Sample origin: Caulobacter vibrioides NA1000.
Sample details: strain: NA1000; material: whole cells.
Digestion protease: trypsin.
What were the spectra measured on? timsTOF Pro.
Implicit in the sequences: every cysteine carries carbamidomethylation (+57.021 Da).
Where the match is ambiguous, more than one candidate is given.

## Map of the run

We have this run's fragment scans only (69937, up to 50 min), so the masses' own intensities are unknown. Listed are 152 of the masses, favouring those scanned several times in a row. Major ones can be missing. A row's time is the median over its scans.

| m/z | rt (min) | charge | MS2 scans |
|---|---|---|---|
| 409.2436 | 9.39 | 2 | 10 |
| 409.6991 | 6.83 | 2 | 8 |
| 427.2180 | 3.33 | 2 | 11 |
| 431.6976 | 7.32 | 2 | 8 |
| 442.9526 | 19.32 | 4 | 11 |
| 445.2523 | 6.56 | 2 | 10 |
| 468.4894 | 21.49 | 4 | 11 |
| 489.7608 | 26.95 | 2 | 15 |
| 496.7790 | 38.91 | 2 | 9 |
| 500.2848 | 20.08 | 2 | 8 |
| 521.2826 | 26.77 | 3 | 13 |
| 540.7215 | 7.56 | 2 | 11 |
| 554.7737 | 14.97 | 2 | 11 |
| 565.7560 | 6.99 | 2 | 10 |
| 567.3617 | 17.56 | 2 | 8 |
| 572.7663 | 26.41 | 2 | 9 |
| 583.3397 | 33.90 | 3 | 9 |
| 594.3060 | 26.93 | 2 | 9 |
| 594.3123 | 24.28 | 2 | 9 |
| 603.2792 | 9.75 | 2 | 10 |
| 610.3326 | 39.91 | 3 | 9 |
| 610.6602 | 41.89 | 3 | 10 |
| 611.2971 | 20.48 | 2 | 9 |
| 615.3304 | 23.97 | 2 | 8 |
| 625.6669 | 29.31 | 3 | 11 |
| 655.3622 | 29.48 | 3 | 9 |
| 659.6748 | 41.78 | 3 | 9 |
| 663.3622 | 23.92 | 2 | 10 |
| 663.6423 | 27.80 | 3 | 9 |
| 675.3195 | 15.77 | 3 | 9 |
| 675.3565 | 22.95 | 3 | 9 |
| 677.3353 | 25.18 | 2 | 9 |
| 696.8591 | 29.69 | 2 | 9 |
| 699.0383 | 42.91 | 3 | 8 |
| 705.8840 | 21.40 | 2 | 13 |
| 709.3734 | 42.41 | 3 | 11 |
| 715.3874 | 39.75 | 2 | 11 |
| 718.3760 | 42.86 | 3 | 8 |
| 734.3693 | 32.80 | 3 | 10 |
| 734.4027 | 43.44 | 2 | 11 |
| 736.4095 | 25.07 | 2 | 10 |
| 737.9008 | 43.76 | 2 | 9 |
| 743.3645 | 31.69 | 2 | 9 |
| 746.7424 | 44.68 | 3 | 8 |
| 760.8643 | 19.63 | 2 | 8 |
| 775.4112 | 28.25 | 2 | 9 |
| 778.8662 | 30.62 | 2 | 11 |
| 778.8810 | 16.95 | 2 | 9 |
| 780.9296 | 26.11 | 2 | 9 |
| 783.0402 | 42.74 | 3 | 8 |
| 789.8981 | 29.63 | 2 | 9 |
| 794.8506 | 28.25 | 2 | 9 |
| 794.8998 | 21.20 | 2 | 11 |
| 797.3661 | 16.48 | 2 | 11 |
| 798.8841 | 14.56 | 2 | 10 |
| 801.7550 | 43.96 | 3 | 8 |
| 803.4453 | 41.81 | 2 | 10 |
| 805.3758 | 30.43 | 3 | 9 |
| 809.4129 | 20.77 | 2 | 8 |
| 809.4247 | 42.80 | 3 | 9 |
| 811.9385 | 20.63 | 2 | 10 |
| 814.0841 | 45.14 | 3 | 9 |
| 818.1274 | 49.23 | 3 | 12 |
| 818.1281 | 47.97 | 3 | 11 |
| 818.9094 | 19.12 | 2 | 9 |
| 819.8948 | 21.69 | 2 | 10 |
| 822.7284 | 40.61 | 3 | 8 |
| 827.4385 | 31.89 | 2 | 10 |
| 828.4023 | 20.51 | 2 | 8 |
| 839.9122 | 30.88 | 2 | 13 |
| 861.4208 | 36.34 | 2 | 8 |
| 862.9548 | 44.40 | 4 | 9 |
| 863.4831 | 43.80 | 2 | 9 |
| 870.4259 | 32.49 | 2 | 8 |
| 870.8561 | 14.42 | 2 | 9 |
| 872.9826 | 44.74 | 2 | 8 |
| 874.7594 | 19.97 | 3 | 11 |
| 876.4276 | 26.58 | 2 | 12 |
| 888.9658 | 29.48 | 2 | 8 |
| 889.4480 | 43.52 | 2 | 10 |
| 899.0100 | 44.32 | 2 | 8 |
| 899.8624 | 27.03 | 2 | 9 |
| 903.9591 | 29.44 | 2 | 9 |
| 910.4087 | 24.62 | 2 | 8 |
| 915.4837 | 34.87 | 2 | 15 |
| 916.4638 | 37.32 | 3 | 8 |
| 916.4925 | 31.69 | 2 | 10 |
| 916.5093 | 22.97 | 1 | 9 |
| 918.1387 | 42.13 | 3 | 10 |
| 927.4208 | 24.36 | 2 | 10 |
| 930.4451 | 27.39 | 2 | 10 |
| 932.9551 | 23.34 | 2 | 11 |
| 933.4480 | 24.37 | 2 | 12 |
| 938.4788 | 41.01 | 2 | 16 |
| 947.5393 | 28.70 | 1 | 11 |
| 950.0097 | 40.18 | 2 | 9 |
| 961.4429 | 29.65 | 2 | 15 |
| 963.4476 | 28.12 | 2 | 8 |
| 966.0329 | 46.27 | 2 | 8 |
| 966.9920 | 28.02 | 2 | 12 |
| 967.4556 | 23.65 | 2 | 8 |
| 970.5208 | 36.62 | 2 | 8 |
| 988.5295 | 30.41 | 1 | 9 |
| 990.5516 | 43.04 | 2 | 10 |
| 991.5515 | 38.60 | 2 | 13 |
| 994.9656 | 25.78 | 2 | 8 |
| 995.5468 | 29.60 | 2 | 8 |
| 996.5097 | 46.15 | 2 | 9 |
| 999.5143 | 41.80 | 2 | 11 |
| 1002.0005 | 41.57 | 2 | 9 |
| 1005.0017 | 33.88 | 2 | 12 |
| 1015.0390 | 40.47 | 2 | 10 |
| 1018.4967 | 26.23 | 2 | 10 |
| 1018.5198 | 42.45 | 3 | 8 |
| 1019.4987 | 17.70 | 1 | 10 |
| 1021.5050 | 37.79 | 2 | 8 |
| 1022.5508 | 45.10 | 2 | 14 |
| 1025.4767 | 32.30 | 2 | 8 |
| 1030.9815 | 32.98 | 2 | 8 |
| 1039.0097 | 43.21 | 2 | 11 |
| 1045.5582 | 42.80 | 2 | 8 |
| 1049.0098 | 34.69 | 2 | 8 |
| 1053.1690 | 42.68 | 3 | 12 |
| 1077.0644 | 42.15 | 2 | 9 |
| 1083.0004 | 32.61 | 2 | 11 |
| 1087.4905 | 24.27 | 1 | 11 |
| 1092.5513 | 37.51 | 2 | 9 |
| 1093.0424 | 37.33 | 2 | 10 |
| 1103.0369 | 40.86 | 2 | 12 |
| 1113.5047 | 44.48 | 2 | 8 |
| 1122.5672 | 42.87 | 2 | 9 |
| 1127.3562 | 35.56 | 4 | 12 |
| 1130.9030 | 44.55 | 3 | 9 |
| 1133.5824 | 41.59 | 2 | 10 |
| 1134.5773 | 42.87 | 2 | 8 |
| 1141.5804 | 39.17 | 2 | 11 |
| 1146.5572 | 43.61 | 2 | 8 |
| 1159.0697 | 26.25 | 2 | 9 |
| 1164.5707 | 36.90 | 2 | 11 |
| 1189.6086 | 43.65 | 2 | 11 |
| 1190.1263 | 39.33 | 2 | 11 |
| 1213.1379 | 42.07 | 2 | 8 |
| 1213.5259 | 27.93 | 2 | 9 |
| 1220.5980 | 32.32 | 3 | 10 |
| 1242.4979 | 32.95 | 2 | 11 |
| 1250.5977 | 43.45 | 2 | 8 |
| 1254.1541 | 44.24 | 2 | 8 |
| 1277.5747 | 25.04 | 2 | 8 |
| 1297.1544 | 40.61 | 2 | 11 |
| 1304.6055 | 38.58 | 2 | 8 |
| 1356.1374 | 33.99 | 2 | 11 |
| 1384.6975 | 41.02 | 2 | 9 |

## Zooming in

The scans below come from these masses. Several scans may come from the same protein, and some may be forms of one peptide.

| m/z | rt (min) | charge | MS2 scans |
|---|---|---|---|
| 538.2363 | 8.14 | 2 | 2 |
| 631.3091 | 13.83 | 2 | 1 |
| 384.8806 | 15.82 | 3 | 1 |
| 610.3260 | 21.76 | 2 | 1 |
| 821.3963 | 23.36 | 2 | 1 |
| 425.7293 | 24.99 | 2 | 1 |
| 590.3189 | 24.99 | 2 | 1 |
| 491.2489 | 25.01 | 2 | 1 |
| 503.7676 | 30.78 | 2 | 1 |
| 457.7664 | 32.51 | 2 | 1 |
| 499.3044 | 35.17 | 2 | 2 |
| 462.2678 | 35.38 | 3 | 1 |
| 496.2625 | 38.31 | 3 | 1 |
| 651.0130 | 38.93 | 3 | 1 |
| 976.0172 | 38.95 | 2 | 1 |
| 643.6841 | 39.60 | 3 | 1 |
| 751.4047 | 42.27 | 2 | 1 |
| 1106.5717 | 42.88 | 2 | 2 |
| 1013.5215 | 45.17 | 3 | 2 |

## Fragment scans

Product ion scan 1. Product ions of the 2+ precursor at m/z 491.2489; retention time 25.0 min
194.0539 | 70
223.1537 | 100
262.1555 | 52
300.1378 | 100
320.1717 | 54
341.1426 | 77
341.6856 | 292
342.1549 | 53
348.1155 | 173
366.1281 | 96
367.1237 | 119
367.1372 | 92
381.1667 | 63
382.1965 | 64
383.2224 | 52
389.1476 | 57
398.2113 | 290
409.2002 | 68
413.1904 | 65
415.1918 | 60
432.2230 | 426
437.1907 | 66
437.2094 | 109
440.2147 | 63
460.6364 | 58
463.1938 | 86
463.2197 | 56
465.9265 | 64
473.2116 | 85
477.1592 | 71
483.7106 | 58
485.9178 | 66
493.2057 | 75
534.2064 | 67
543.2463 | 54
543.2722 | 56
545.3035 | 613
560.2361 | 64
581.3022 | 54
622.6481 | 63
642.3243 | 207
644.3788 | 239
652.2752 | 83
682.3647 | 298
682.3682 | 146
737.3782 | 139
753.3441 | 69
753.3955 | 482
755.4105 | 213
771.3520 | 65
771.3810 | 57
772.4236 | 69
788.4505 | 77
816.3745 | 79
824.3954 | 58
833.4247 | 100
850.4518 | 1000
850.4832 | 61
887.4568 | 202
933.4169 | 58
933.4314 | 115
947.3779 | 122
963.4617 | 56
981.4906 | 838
Peak annotations: 432.2230 = y4; 545.3035 = y5 +I; 682.3647 = y6 +H; 341.6856 = y6^2+; 753.3955 = y7 +A; 850.4518 = y8 +P; 300.1378 = b3 +MPA; 437.1907 = b4 +H; 415.1918 = y4-NH3; 833.4247 = y8-NH3; 409.2002 = a4; 981.4906 = parent
Call: MPAHIGAER
Est. probability: 99%
Alternative assignments: nothing close
Source protein: Potassium channel protein (CCNA_01688, A0A0H3CA15)

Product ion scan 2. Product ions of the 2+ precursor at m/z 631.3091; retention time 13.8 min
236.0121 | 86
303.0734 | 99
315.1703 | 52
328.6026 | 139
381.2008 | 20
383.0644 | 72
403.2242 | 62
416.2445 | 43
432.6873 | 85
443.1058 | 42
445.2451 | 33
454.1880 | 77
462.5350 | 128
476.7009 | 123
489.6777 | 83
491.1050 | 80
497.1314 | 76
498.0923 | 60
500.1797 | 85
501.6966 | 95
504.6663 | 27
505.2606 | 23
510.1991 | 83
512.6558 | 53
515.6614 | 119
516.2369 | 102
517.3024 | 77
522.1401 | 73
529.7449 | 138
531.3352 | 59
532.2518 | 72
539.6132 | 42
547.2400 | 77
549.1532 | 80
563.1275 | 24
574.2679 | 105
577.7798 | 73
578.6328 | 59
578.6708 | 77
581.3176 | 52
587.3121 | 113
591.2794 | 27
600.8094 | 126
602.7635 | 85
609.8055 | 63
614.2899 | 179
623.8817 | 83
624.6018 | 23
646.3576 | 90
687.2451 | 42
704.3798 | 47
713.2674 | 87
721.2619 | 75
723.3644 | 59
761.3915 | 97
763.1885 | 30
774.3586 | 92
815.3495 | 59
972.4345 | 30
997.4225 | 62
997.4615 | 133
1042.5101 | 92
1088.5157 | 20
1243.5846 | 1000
Peak annotations: 531.3352 = y4; 646.3576 = y5 +D; 761.3915 = y6 +D; 381.2008 = y6^2+; 315.1703 = b3 +QVS; 713.2674 = b7-H2O
Call: QVSADDDRVTR
Est. probability: 90%
Alternative assignments: nothing close
Source protein: Polyisoprenylphosphate hexose-1-phosphotransferase hfsE (hfsE, A0A0H3CAU6)

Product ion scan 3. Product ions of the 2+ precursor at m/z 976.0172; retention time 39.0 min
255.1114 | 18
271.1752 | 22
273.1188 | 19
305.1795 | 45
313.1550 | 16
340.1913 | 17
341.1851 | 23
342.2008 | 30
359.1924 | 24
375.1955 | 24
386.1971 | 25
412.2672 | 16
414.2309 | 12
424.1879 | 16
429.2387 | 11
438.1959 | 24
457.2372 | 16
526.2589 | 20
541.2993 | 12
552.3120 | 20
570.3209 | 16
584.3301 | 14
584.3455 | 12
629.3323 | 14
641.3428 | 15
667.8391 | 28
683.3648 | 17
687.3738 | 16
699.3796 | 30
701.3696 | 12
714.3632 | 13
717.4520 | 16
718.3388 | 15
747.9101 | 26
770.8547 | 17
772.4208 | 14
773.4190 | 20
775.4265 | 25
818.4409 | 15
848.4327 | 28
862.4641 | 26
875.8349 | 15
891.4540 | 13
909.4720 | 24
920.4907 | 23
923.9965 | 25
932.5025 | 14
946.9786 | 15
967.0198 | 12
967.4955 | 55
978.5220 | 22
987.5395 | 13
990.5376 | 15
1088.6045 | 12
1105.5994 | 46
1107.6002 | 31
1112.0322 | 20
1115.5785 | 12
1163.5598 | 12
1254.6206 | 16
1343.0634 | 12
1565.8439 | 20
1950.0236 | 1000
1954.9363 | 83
Peak annotations: 305.1795 = y3 +TGK; 772.4208 = y7; 909.4720 = y8 +H; 1105.5994 = y10 +PV; 747.9101 = y13^2+ +LEF; 1565.8439 = y14 +A; 932.5025 = y18^2+; 273.1188 = b4; 386.1971 = b5 +I; 457.2372 = b6 +A; 570.3209 = b7 +L; 699.3796 = b8 +E; 891.4540 = y8-H2O; 990.5376 = y9-H2O; 923.9965 = y18-NH3^2+; 255.1114 = b4-H2O; 552.3120 = b7-H2O; 967.0198 = parent-H2O^2+; 967.4955 = parent-NH3^2+
Call: SAGGIALEFPVHPIQETGK
Est. probability: 99%
Alternative assignments: nothing close
Source protein: Dehydratase, IlvD/Edd family (CC_1421, Q9A8D3)

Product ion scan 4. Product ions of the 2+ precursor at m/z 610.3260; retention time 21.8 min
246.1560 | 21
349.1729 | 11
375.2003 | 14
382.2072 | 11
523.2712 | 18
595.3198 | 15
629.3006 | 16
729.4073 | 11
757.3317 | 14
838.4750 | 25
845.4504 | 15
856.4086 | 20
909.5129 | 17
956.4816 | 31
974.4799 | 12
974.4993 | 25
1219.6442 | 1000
Peak annotations: 246.1560 = y2 +AR; 375.2003 = y3 +E; 845.4504 = b7; 974.4993 = b8 +E; 523.2712 = b9^2+ +A; 629.3006 = y5-NH3; 956.4816 = b8-H2O; 1219.6442 = parent
Call: FVVVERDEAR
Est. probability: 90%
Alternative assignments: nothing close
Source protein: Potassium channel protein (CCNA_01688, A0A0H3CA15)

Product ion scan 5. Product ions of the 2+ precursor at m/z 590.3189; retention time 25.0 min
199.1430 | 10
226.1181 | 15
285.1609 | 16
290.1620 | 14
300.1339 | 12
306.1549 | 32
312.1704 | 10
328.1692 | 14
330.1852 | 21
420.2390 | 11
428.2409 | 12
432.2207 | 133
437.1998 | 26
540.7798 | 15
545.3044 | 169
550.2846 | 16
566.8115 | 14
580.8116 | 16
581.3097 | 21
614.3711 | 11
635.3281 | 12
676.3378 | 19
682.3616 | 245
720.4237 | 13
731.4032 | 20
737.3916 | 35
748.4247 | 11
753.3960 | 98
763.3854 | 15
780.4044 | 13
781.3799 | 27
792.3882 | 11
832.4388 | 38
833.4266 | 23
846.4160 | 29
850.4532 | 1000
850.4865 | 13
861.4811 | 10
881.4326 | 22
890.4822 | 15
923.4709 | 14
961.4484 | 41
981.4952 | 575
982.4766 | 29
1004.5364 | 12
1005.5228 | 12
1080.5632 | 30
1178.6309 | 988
Relative to scan 1, this peptide measures about 198.14 Da heavier. The peaks in common include that scan's y4, y5, y6, y7 and y8. Moved by the same mass: that scan's b4 to 635.3281 (b6 here).
Peak annotations: 432.2207 = y4; 545.3044 = y5 +I; 682.3616 = y6 +H; 753.3960 = y7 +A; 850.4532 = y8 +P; 981.4952 = y9 +M; 1080.5632 = y10 +V; 540.7798 = y10^2+; 199.1430 = b2 +VV; 330.1852 = b3 +M; 635.3281 = b6 +PAH; 748.4247 = b7 +I; 1005.5228 = b10 +GAE; 832.4388 = y8-H2O; 833.4266 = y8-NH3; 312.1704 = b3-H2O; 720.4237 = a7; 581.3097 = parent-H2O^2+; 306.1549 = int. PAH; 328.1692 = int. VMP; 437.1998 = int. MPAH
Call: VVMPAHIGAER
Est. probability: 99%
Alternative assignments: nothing close
Source protein: Potassium channel protein (CCNA_01688, A0A0H3CA15)

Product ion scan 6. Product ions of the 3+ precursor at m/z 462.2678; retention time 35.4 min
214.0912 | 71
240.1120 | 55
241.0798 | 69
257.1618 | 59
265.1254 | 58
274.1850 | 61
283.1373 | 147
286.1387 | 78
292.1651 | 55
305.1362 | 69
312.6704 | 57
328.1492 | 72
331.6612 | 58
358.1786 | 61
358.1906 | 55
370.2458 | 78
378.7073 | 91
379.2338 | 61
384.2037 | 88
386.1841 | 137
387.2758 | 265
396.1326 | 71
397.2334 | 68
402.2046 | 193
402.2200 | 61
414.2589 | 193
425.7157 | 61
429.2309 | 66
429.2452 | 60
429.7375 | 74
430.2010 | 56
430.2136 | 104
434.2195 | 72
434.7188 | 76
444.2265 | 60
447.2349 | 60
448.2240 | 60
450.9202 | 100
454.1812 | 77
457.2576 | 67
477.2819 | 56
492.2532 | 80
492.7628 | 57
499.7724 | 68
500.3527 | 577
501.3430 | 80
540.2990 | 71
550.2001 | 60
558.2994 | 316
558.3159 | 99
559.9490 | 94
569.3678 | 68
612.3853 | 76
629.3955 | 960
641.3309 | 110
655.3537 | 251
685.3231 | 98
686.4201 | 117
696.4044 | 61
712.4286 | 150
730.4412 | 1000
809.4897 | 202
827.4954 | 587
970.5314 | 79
Peak annotations: 274.1850 = y2 +VR; 387.2758 = y3 +L; 500.3527 = y4 +L; 686.4201 = y6 +DA; 499.7724 = b9^2+; 257.1618 = y2-NH3; 370.2458 = y3-NH3; 434.2195 = b8-H2O^2+; 434.7188 = b8-NH3^2+
Call: RSARIDDALLVR
Est. probability: 90%
Alternative assignments: nothing close
Source protein: a variant or close relative of Short-chain acyl-CoA hydrolase (CCNA_03342, A0A0H3CC32)

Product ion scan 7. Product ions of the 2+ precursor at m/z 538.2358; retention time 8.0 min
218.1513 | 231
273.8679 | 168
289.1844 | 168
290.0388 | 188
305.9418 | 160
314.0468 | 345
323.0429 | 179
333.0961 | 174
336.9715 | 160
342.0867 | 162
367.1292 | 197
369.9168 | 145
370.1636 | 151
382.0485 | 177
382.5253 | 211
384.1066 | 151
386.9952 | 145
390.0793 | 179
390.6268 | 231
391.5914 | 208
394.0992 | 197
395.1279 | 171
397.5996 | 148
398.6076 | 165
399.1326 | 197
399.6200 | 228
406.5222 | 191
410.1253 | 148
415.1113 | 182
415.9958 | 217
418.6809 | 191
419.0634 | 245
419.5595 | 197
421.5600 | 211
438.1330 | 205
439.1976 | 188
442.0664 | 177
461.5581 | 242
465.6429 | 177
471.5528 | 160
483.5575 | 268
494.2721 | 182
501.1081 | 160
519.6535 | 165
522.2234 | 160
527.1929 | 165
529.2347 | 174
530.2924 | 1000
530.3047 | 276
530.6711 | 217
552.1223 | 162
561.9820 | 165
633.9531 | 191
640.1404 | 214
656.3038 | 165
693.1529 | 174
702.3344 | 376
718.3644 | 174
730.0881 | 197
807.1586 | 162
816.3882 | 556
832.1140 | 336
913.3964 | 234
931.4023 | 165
Peak annotations: 218.1513 = y2 +AK; 289.1844 = y3 +A; 530.2924 = y6 +PSG; 702.3344 = y8 +GD; 816.3882 = y10 +GG; 931.4023 = y11 +D; 913.3964 = y11-H2O; 529.2347 = parent-H2O^2+
Call: SGDGGGDPSGAAK
Est. probability: 99%
Alternative assignments: nothing close
Source protein: Polyisoprenylphosphate hexose-1-phosphotransferase hfsE (hfsE, A0A0H3CAU6)

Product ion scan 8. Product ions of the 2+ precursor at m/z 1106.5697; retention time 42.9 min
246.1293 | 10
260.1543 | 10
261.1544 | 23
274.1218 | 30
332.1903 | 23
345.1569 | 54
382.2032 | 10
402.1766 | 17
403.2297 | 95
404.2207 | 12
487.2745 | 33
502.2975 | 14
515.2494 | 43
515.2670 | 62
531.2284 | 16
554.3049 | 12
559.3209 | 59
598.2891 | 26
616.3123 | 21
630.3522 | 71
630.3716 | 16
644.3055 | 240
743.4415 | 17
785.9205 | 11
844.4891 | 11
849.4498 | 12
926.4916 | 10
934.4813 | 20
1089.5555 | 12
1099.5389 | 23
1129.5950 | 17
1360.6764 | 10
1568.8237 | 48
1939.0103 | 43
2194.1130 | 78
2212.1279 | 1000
Peak annotations: 261.1544 = y3 +GGK; 332.1903 = y4 +A; 403.2297 = y5 +A; 502.2975 = y6 +V; 559.3209 = y7 +G; 630.3522 = y8 +A; 743.4415 = y9 +I; 844.4891 = y10 +T; 1568.8237 = y17; 849.4498 = y18^2+ +E; 934.4813 = y20^2+ +GL; 1939.0103 = y21 +A; 274.1218 = b2 +CL; 345.1569 = b3 +A; 402.1766 = b4 +G; 515.2670 = b5 +L; 644.3055 = b6 +E; 246.1293 = a2; 616.3123 = a6; 2212.1279 = parent
Call: CLAGLEPLNDGDLTIAGVAAGGK
Est. probability: 99%
Alternative assignments: nothing close
Source protein: Cystine transport ATP-binding protein (CCNA_01506, A0A0H3C7I6)

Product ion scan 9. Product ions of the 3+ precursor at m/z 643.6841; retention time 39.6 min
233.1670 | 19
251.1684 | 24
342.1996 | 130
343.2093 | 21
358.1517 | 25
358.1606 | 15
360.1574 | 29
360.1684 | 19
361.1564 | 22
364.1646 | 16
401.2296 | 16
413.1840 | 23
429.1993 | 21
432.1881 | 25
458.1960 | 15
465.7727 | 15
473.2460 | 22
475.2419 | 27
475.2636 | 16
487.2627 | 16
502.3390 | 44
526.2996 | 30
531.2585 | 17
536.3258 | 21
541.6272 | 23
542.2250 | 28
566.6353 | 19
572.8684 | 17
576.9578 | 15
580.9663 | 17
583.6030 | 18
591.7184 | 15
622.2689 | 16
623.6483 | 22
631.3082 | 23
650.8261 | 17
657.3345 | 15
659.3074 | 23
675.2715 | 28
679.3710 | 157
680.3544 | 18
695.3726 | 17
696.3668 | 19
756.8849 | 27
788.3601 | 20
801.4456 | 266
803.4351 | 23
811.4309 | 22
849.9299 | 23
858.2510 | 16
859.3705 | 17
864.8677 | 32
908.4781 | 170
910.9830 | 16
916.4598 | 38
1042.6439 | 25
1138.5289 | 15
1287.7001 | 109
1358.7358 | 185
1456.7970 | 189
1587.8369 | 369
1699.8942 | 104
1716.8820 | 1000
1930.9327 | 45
Peak annotations: 502.3390 = y4; 801.4456 = y7 +PSD; 401.2296 = y7^2+; 1042.6439 = y9 +LK; 679.3710 = y12^2+ +AED; 1456.7970 = y13 +V; 1587.8369 = y14 +M; 1716.8820 = y15 +E; 908.4781 = y16^2+ +V; 342.1996 = b3 +IVE; 473.2460 = b4 +M; 849.9299 = y15-H2O^2+; 358.1606 = int. EDL; 360.1574 = int. VEM; 429.1993 = int. AEDL
Call: IVEMVAEDLKPSDILTR
Est. probability: 99%
Alternative assignments: nothing close
Source protein: Dehydratase, IlvD/Edd family (CC_1421, Q9A8D3)

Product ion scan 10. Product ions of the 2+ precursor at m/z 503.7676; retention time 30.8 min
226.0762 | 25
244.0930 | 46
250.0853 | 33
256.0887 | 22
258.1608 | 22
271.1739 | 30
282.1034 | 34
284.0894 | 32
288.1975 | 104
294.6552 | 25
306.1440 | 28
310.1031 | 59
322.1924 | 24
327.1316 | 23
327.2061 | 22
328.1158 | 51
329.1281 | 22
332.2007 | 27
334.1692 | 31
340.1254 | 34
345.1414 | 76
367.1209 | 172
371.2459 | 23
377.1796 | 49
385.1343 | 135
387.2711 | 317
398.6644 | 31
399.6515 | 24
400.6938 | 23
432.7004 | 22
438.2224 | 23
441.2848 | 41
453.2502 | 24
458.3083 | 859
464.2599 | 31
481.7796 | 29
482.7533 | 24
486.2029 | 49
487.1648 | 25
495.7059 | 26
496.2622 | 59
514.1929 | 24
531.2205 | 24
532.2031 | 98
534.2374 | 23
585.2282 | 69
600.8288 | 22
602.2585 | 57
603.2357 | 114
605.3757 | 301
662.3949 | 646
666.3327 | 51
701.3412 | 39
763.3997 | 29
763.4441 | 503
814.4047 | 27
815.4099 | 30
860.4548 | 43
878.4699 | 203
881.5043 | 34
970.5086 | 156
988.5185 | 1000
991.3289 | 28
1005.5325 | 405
Peak annotations: 387.2711 = y3 +VIR; 458.3083 = y4 +A; 605.3757 = y5 +F; 662.3949 = y6 +G; 763.4441 = y7 +T; 878.4699 = y8 +D; 244.0930 = b2 +QD; 345.1414 = b3 +T; 271.1739 = y2-NH3; 441.2848 = y4-NH3; 860.4548 = y8-H2O; 327.1316 = b3-H2O; 328.1158 = b3-NH3; 385.1343 = b4-NH3; 531.2205 = b5-H2O; 532.2031 = b5-NH3; 602.2585 = b6-H2O; 603.2357 = b6-NH3; 814.4047 = b8-H2O; 306.1440 = int. TGF; 377.1796 = int. TGFA
Call: QDTGFAVIR
Est. probability: 99%
Alternative assignments: nothing close
Source protein: Short-chain acyl-CoA hydrolase (CCNA_03342, A0A0H3CC32)

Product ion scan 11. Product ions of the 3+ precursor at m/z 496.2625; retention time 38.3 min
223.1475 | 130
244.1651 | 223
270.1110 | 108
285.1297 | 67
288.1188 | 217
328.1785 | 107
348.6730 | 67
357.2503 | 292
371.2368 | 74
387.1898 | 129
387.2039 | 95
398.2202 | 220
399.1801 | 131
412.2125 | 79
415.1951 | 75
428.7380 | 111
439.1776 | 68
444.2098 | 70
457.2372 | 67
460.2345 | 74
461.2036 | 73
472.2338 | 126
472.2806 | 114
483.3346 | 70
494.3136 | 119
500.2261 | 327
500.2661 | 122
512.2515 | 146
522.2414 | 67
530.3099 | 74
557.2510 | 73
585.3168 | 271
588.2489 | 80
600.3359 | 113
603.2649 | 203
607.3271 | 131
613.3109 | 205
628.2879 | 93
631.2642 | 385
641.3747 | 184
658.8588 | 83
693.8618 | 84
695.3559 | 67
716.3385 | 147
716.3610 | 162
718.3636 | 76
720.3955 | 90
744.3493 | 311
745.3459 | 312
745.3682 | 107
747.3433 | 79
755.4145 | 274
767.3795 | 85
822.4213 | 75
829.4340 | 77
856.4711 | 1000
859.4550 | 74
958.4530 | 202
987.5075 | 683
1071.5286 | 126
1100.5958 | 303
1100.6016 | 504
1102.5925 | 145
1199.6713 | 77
Peak annotations: 244.1651 = y2 +PK; 357.2503 = y3 +L; 494.3136 = y4 +H; 641.3747 = y5 +F; 755.4145 = y6 +N; 856.4711 = y7 +T; 428.7380 = y7^2+; 987.5075 = y8 +M; 1100.5958 = y9 +L; 1199.6713 = y10 +V; 600.3359 = y10^2+; 288.1188 = b3 +TAD; 387.1898 = b4 +V; 500.2661 = b5 +L; 270.1110 = b3-H2O; 613.3109 = b6-H2O; 557.2510 = b10-NH3^2+; 472.2806 = a5; 398.2202 = int. FHL; 399.1801 = int. NFH; 500.2261 = int. TNFH
Call: TADVLMTNFHLPK
Est. probability: 99%
Alternative assignments: nothing close
Source protein: S-adenosylmethionine:tRNA ribosyltransferase-isomerase (queA, B8GVF3)

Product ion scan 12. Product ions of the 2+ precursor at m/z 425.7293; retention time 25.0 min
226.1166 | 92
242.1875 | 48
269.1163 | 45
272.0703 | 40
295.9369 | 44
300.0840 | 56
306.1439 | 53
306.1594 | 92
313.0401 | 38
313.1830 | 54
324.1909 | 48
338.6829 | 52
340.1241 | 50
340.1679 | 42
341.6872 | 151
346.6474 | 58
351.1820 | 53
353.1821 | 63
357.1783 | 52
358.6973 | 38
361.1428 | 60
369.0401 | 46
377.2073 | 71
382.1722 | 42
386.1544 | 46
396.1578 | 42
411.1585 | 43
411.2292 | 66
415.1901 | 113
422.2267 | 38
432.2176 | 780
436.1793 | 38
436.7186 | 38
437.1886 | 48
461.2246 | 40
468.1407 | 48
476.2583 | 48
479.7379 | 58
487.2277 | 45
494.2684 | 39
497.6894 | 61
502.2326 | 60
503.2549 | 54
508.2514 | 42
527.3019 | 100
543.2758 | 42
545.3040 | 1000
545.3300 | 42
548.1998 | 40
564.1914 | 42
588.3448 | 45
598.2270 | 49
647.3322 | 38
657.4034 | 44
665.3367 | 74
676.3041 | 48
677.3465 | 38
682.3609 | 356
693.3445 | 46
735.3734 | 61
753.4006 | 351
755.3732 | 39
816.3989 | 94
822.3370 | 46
Compared with scan 1, the neutral mass is about 131.04 Da lighter. The peaks in common include that scan's y4, y5, y6, y6^2+ and y7. Shifted by that mass: scan 1's b4 to 306.1594 (b3 here).
Peak annotations: 432.2176 = y4; 545.3040 = y5 +I; 682.3609 = y6 +H; 341.6872 = y6^2+; 753.4006 = y7 +A; 377.2073 = y7^2+; 306.1594 = b3 +PAH; 476.2583 = b5 +IG; 415.1901 = y4-NH3; 527.3019 = y5-H2O; 665.3367 = y6-NH3
Call: PAHIGAER
Est. probability: 98%
Alternative assignments: nothing close
Source protein: Potassium channel protein (CCNA_01688, A0A0H3CA15)

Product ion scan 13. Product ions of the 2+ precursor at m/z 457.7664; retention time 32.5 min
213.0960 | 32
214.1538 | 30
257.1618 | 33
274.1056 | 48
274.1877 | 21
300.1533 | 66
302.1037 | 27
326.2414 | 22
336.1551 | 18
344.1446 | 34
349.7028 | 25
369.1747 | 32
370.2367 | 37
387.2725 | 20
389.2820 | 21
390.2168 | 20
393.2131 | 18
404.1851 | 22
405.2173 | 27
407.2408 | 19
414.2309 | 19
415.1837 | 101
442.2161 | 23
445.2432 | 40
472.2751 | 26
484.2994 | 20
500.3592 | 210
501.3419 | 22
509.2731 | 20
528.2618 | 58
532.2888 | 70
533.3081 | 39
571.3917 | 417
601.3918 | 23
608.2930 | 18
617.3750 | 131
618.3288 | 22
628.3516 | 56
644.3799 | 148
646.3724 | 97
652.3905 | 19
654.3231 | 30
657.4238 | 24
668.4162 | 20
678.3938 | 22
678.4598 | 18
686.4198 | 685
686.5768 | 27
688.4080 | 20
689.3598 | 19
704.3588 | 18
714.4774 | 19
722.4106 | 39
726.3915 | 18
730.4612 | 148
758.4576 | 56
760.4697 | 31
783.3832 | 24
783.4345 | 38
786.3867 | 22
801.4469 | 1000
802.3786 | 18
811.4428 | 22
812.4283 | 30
Against scan 6, this peptide measures about 470.26 Da lighter. Shared peaks include that scan's y2, y3, y4 and y6.
Peak annotations: 274.1877 = y2 +VR; 387.2725 = y3 +L; 500.3592 = y4 +L; 571.3917 = y5 +A; 686.4198 = y6 +D; 801.4469 = y7 +D; 344.1446 = b3 +IDD; 415.1837 = b4 +A; 528.2618 = b5 +L; 257.1618 = y2-NH3; 668.4162 = y6-H2O; 783.4345 = y7-H2O; 722.4106 = b7-H2O; 300.1533 = int. DAL; 326.2414 = int. LLV
Call: IDDALLVR
Est. probability: 99%
Alternative assignments: nothing close
Source protein: Short-chain acyl-CoA hydrolase (CCNA_03342, A0A0H3CC32)

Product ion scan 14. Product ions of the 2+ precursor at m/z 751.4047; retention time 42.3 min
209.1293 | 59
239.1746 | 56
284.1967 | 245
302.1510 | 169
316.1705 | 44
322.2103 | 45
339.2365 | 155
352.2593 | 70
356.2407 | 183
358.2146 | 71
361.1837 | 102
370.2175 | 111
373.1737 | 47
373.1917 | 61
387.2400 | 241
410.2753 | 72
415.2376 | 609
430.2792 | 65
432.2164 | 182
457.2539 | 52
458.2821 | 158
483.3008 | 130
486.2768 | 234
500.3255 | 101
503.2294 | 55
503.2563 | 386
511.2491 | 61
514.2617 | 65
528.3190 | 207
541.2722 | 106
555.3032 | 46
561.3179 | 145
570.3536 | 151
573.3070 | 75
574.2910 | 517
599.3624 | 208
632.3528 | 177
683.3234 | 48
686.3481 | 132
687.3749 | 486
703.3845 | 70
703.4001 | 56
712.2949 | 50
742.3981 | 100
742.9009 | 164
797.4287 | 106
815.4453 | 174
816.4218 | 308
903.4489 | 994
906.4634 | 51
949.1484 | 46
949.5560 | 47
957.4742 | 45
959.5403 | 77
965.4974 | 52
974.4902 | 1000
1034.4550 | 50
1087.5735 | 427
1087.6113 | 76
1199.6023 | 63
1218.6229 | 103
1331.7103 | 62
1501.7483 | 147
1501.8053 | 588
Peak annotations: 361.1837 = y3 +GER; 432.2164 = y4 +A; 503.2563 = y5 +A; 574.2910 = y6 +A; 687.3749 = y7 +L; 816.4218 = y8 +E; 903.4489 = y9 +S; 974.4902 = y10 +A; 1087.5735 = y11 +L; 1218.6229 = y12 +M; 1331.7103 = y13 +L; 284.1967 = b3 +IGL; 415.2376 = b4 +M; 528.3190 = b5 +L; 599.3624 = b6 +A; 815.4453 = b8 +SE; 957.4742 = y10-NH3; 686.3481 = y14-NH3^2+; 797.4287 = b8-H2O; 387.2400 = a4; 500.3255 = a5; 742.3981 = parent-H2O^2+; 742.9009 = parent-NH3^2+; 1501.8053 = parent; 302.1510 = int. GLM; 316.1705 = int. MLA; 358.2146 = int. LML
Call: IGLMLASELAAAGER
Est. probability: 99%
Alternative assignments: nothing close
Source protein: Potassium channel protein (CCNA_01688, A0A0H3CA15)

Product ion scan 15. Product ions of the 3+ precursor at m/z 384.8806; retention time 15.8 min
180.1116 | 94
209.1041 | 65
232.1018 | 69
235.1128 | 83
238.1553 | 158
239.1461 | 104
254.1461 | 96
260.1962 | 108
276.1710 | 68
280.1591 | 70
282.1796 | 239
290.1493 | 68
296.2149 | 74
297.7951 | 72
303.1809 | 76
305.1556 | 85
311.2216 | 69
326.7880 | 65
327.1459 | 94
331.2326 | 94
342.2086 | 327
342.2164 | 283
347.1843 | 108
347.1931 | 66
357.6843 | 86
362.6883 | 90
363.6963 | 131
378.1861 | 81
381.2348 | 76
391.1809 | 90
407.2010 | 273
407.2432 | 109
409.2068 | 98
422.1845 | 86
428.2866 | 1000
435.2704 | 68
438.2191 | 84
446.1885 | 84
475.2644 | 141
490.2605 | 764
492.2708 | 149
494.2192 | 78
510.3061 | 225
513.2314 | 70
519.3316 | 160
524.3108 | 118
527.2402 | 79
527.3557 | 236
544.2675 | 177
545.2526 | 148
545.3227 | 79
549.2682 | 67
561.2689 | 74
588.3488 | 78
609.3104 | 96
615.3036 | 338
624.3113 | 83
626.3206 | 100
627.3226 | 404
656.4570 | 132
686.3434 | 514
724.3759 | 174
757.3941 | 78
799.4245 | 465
Peak annotations: 276.1710 = y2 +TR; 407.2010 = y3 +M; 544.2675 = y4 +H; 615.3036 = y5 +A; 686.3434 = y6 +A; 799.4245 = y7 +L; 527.2402 = y4-NH3; 239.1461 = b2-H2O; 282.1796 = int. PLA
Call: KQPLAAHMTR
Est. probability: 99%
Alternative assignments: nothing close
Source protein: Polyisoprenylphosphate hexose-1-phosphotransferase hfsE (hfsE, A0A0H3CAU6)
Probable second peptide in the scan: NKVPALK (2+), giving 260.1962 = y2; 331.2326 = y3; 342.2164 = b3; 428.2866 = y4; 510.3061 = b5; 527.3557 = y5

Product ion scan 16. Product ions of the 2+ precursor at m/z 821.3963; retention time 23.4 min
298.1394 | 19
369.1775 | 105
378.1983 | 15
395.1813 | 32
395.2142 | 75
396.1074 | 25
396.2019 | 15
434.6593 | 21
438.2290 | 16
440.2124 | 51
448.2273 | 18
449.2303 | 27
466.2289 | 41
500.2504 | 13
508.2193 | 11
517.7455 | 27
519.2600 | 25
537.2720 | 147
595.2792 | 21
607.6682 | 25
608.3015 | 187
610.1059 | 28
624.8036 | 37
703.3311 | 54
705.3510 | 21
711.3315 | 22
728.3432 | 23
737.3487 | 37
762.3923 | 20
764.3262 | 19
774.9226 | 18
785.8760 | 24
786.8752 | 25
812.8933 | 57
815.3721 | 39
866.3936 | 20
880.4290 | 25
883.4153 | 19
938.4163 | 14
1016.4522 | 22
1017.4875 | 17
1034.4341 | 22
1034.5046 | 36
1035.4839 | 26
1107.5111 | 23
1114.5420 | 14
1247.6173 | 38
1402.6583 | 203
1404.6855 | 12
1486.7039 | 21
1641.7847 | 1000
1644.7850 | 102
Peak annotations: no ion series assigned
Call: no peptide assigned

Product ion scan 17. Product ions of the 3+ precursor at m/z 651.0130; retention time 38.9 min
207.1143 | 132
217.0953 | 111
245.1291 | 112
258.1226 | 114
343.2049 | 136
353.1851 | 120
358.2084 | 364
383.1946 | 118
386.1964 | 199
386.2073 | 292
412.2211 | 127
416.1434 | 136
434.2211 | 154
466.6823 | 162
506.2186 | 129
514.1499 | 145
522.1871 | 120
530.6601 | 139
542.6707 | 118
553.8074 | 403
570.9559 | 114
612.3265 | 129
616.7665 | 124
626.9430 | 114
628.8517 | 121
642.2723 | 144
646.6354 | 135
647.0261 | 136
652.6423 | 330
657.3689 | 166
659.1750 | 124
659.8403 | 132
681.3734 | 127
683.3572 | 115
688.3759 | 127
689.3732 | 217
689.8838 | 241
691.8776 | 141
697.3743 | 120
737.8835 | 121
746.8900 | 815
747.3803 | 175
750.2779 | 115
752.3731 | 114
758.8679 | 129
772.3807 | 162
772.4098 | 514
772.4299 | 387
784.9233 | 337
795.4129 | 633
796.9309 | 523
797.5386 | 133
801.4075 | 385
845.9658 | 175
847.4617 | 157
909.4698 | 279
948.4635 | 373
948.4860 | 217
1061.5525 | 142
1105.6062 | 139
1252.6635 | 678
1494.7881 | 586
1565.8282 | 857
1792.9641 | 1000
The same neutral mass as scan 3, at another charge and at about the same time. The peaks in common include that scan's b5, y7, y8, y10 and y14.
Peak annotations: 434.2211 = y4; 772.4299 = y7 +PIQ; 909.4698 = y8 +H; 1105.6062 = y10 +PV; 1252.6635 = y11 +F; 1494.7881 = y13 +LE; 1565.8282 = y14 +A; 1792.9641 = y17 +GGI; 386.2073 = b5; 657.3689 = y6-H2O; 358.2084 = a5
Call: SAGGIALEFPVHPIQETGK
Est. probability: 90%
Alternative assignments: nothing close
Source protein: Dehydratase, IlvD/Edd family (CC_1421, Q9A8D3)

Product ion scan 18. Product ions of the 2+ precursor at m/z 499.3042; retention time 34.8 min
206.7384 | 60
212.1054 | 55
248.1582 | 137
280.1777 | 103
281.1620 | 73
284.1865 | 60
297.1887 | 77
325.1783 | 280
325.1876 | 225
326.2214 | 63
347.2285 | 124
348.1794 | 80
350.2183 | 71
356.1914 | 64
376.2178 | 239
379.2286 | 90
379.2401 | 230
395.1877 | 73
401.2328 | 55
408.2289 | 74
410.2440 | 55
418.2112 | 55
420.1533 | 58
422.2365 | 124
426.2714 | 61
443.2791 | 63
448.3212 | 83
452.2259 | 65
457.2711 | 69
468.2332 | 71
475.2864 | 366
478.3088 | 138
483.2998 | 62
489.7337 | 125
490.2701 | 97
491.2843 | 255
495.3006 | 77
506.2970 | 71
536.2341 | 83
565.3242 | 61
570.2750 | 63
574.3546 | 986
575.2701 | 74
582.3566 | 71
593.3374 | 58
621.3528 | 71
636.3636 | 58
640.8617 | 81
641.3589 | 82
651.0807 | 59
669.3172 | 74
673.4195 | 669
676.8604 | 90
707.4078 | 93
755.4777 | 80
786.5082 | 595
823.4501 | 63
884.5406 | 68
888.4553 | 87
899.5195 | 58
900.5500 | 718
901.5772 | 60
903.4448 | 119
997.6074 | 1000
Peak annotations: 248.1582 = y2 +TK; 376.2178 = y4 +GA; 475.2864 = y5 +V; 574.3546 = y6 +V; 673.4195 = y7 +V; 786.5082 = y8 +I; 900.5500 = y9 +N; 212.1054 = b2 +PN; 325.1876 = b3 +I; 457.2711 = y5-H2O; 506.2970 = b5-NH3; 297.1887 = a3; 997.6074 = parent; 426.2714 = int. NIVV
Call: PNIVVVGATK
Est. probability: 99%
Alternative assignments: nothing close
Source protein: Polyisoprenylphosphate hexose-1-phosphotransferase hfsE (hfsE, A0A0H3CAU6)

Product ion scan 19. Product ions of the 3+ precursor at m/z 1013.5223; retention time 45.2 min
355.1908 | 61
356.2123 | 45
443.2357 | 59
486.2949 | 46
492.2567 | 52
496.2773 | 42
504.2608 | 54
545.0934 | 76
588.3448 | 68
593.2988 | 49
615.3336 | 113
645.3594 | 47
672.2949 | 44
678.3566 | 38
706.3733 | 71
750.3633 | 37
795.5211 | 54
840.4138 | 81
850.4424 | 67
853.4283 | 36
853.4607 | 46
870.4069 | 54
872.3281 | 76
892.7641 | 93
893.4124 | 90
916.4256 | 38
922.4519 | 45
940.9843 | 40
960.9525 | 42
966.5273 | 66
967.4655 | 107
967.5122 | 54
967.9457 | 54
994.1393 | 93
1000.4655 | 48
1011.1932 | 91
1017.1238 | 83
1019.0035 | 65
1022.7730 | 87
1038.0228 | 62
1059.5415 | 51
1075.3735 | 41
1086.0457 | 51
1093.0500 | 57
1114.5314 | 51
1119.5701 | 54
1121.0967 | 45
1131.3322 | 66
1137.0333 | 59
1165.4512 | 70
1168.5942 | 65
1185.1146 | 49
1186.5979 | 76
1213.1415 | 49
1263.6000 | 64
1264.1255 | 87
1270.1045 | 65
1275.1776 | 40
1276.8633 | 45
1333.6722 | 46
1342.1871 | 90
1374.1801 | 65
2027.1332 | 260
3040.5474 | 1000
Peak annotations: 492.2567 = y4; 593.2988 = y5 +T; 853.4607 = y7 +FI; 966.5273 = y8 +I; 1119.5701 = y20^2+; 1342.1871 = y25^2+; 356.2123 = b3 +LLE; 615.3336 = b6 +SAT; 916.4256 = b9 +GED; 840.4138 = y15-H2O^2+; 1333.6722 = y25-NH3^2+; 496.2773 = b5-H2O
Call: LLESATGEDGIVRPFADETAIFITPGYR
Est. probability: 90%
Alternative assignments: nothing close
Source protein: S-adenosylmethionine:tRNA ribosyltransferase-isomerase (queA, B8GVF3)

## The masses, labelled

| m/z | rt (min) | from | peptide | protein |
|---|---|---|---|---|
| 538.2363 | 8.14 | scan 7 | SGDGGGDPSGAAK | hfsE |
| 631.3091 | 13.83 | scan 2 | QVSADDDRVTR | hfsE |
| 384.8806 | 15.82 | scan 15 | KQPLAAHMTR | hfsE |
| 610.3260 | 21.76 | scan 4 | FVVVERDEAR | Potassium channel protein (A0A0H3CA15) |
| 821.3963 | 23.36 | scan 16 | no label | - |
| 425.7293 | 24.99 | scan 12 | PAHIGAER | Potassium channel protein (A0A0H3CA15) |
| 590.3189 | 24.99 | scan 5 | VVMPAHIGAER | Potassium channel protein (A0A0H3CA15) |
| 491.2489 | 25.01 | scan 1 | MPAHIGAER | Potassium channel protein (A0A0H3CA15) |
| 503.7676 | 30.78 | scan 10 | QDTGFAVIR | Short-chain acyl-CoA hydrolase (A0A0H3CC32) |
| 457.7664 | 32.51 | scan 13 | IDDALLVR | Short-chain acyl-CoA hydrolase (A0A0H3CC32) |
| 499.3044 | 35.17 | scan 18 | PNIVVVGATK | hfsE |
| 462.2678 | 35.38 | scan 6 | RSARIDDALLVR | a variant or close relative of Short-chain acyl-CoA hydrolase (A0A0H3CC32) |
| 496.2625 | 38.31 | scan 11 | TADVLMTNFHLPK | queA |
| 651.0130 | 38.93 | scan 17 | SAGGIALEFPVHPIQETGK | Dehydratase, IlvD/Edd family (Q9A8D3) |
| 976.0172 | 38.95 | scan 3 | SAGGIALEFPVHPIQETGK | Dehydratase, IlvD/Edd family (Q9A8D3) |
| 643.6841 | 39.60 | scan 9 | IVEMVAEDLKPSDILTR | Dehydratase, IlvD/Edd family (Q9A8D3) |
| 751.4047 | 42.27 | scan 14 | IGLMLASELAAAGER | Potassium channel protein (A0A0H3CA15) |
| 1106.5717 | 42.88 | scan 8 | CLAGLEPLNDGDLTIAGVAAGGK | Cystine transport ATP-binding protein (A0A0H3C7I6) |
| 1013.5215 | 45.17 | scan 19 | LLESATGEDGIVRPFADETAIFITPGYR | queA |

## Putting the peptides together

- Scans 1, 4, 5, 12 and 14: 5 peptides of Potassium channel protein (CCNA_01688, A0A0H3CA15). These scans cover residues 129-153 and 233-243 of its 347 residues.
- Scans 2, 7, 15 and 18: 4 peptides of Polyisoprenylphosphate hexose-1-phosphotransferase hfsE (hfsE, A0A0H3CAU6). These scans cover residues 24-36, 107-116, 175-184 and 374-384 of its 501 residues.
- Scans 3, 9 and 17: 2 peptides of Dehydratase, IlvD/Edd family (CC_1421, Q9A8D3). These scans cover residues 79-97 and 247-263 of its 600 residues.
- Scans 6, 10 and 13: 3 peptides of Short-chain acyl-CoA hydrolase (CCNA_03342, A0A0H3CC32) or of its close relatives.
- Scans 11 and 19: 2 peptides of S-adenosylmethionine:tRNA ribosyltransferase-isomerase (queA, B8GVF3). These scans cover residues 279-306 and 309-321 of its 366 residues.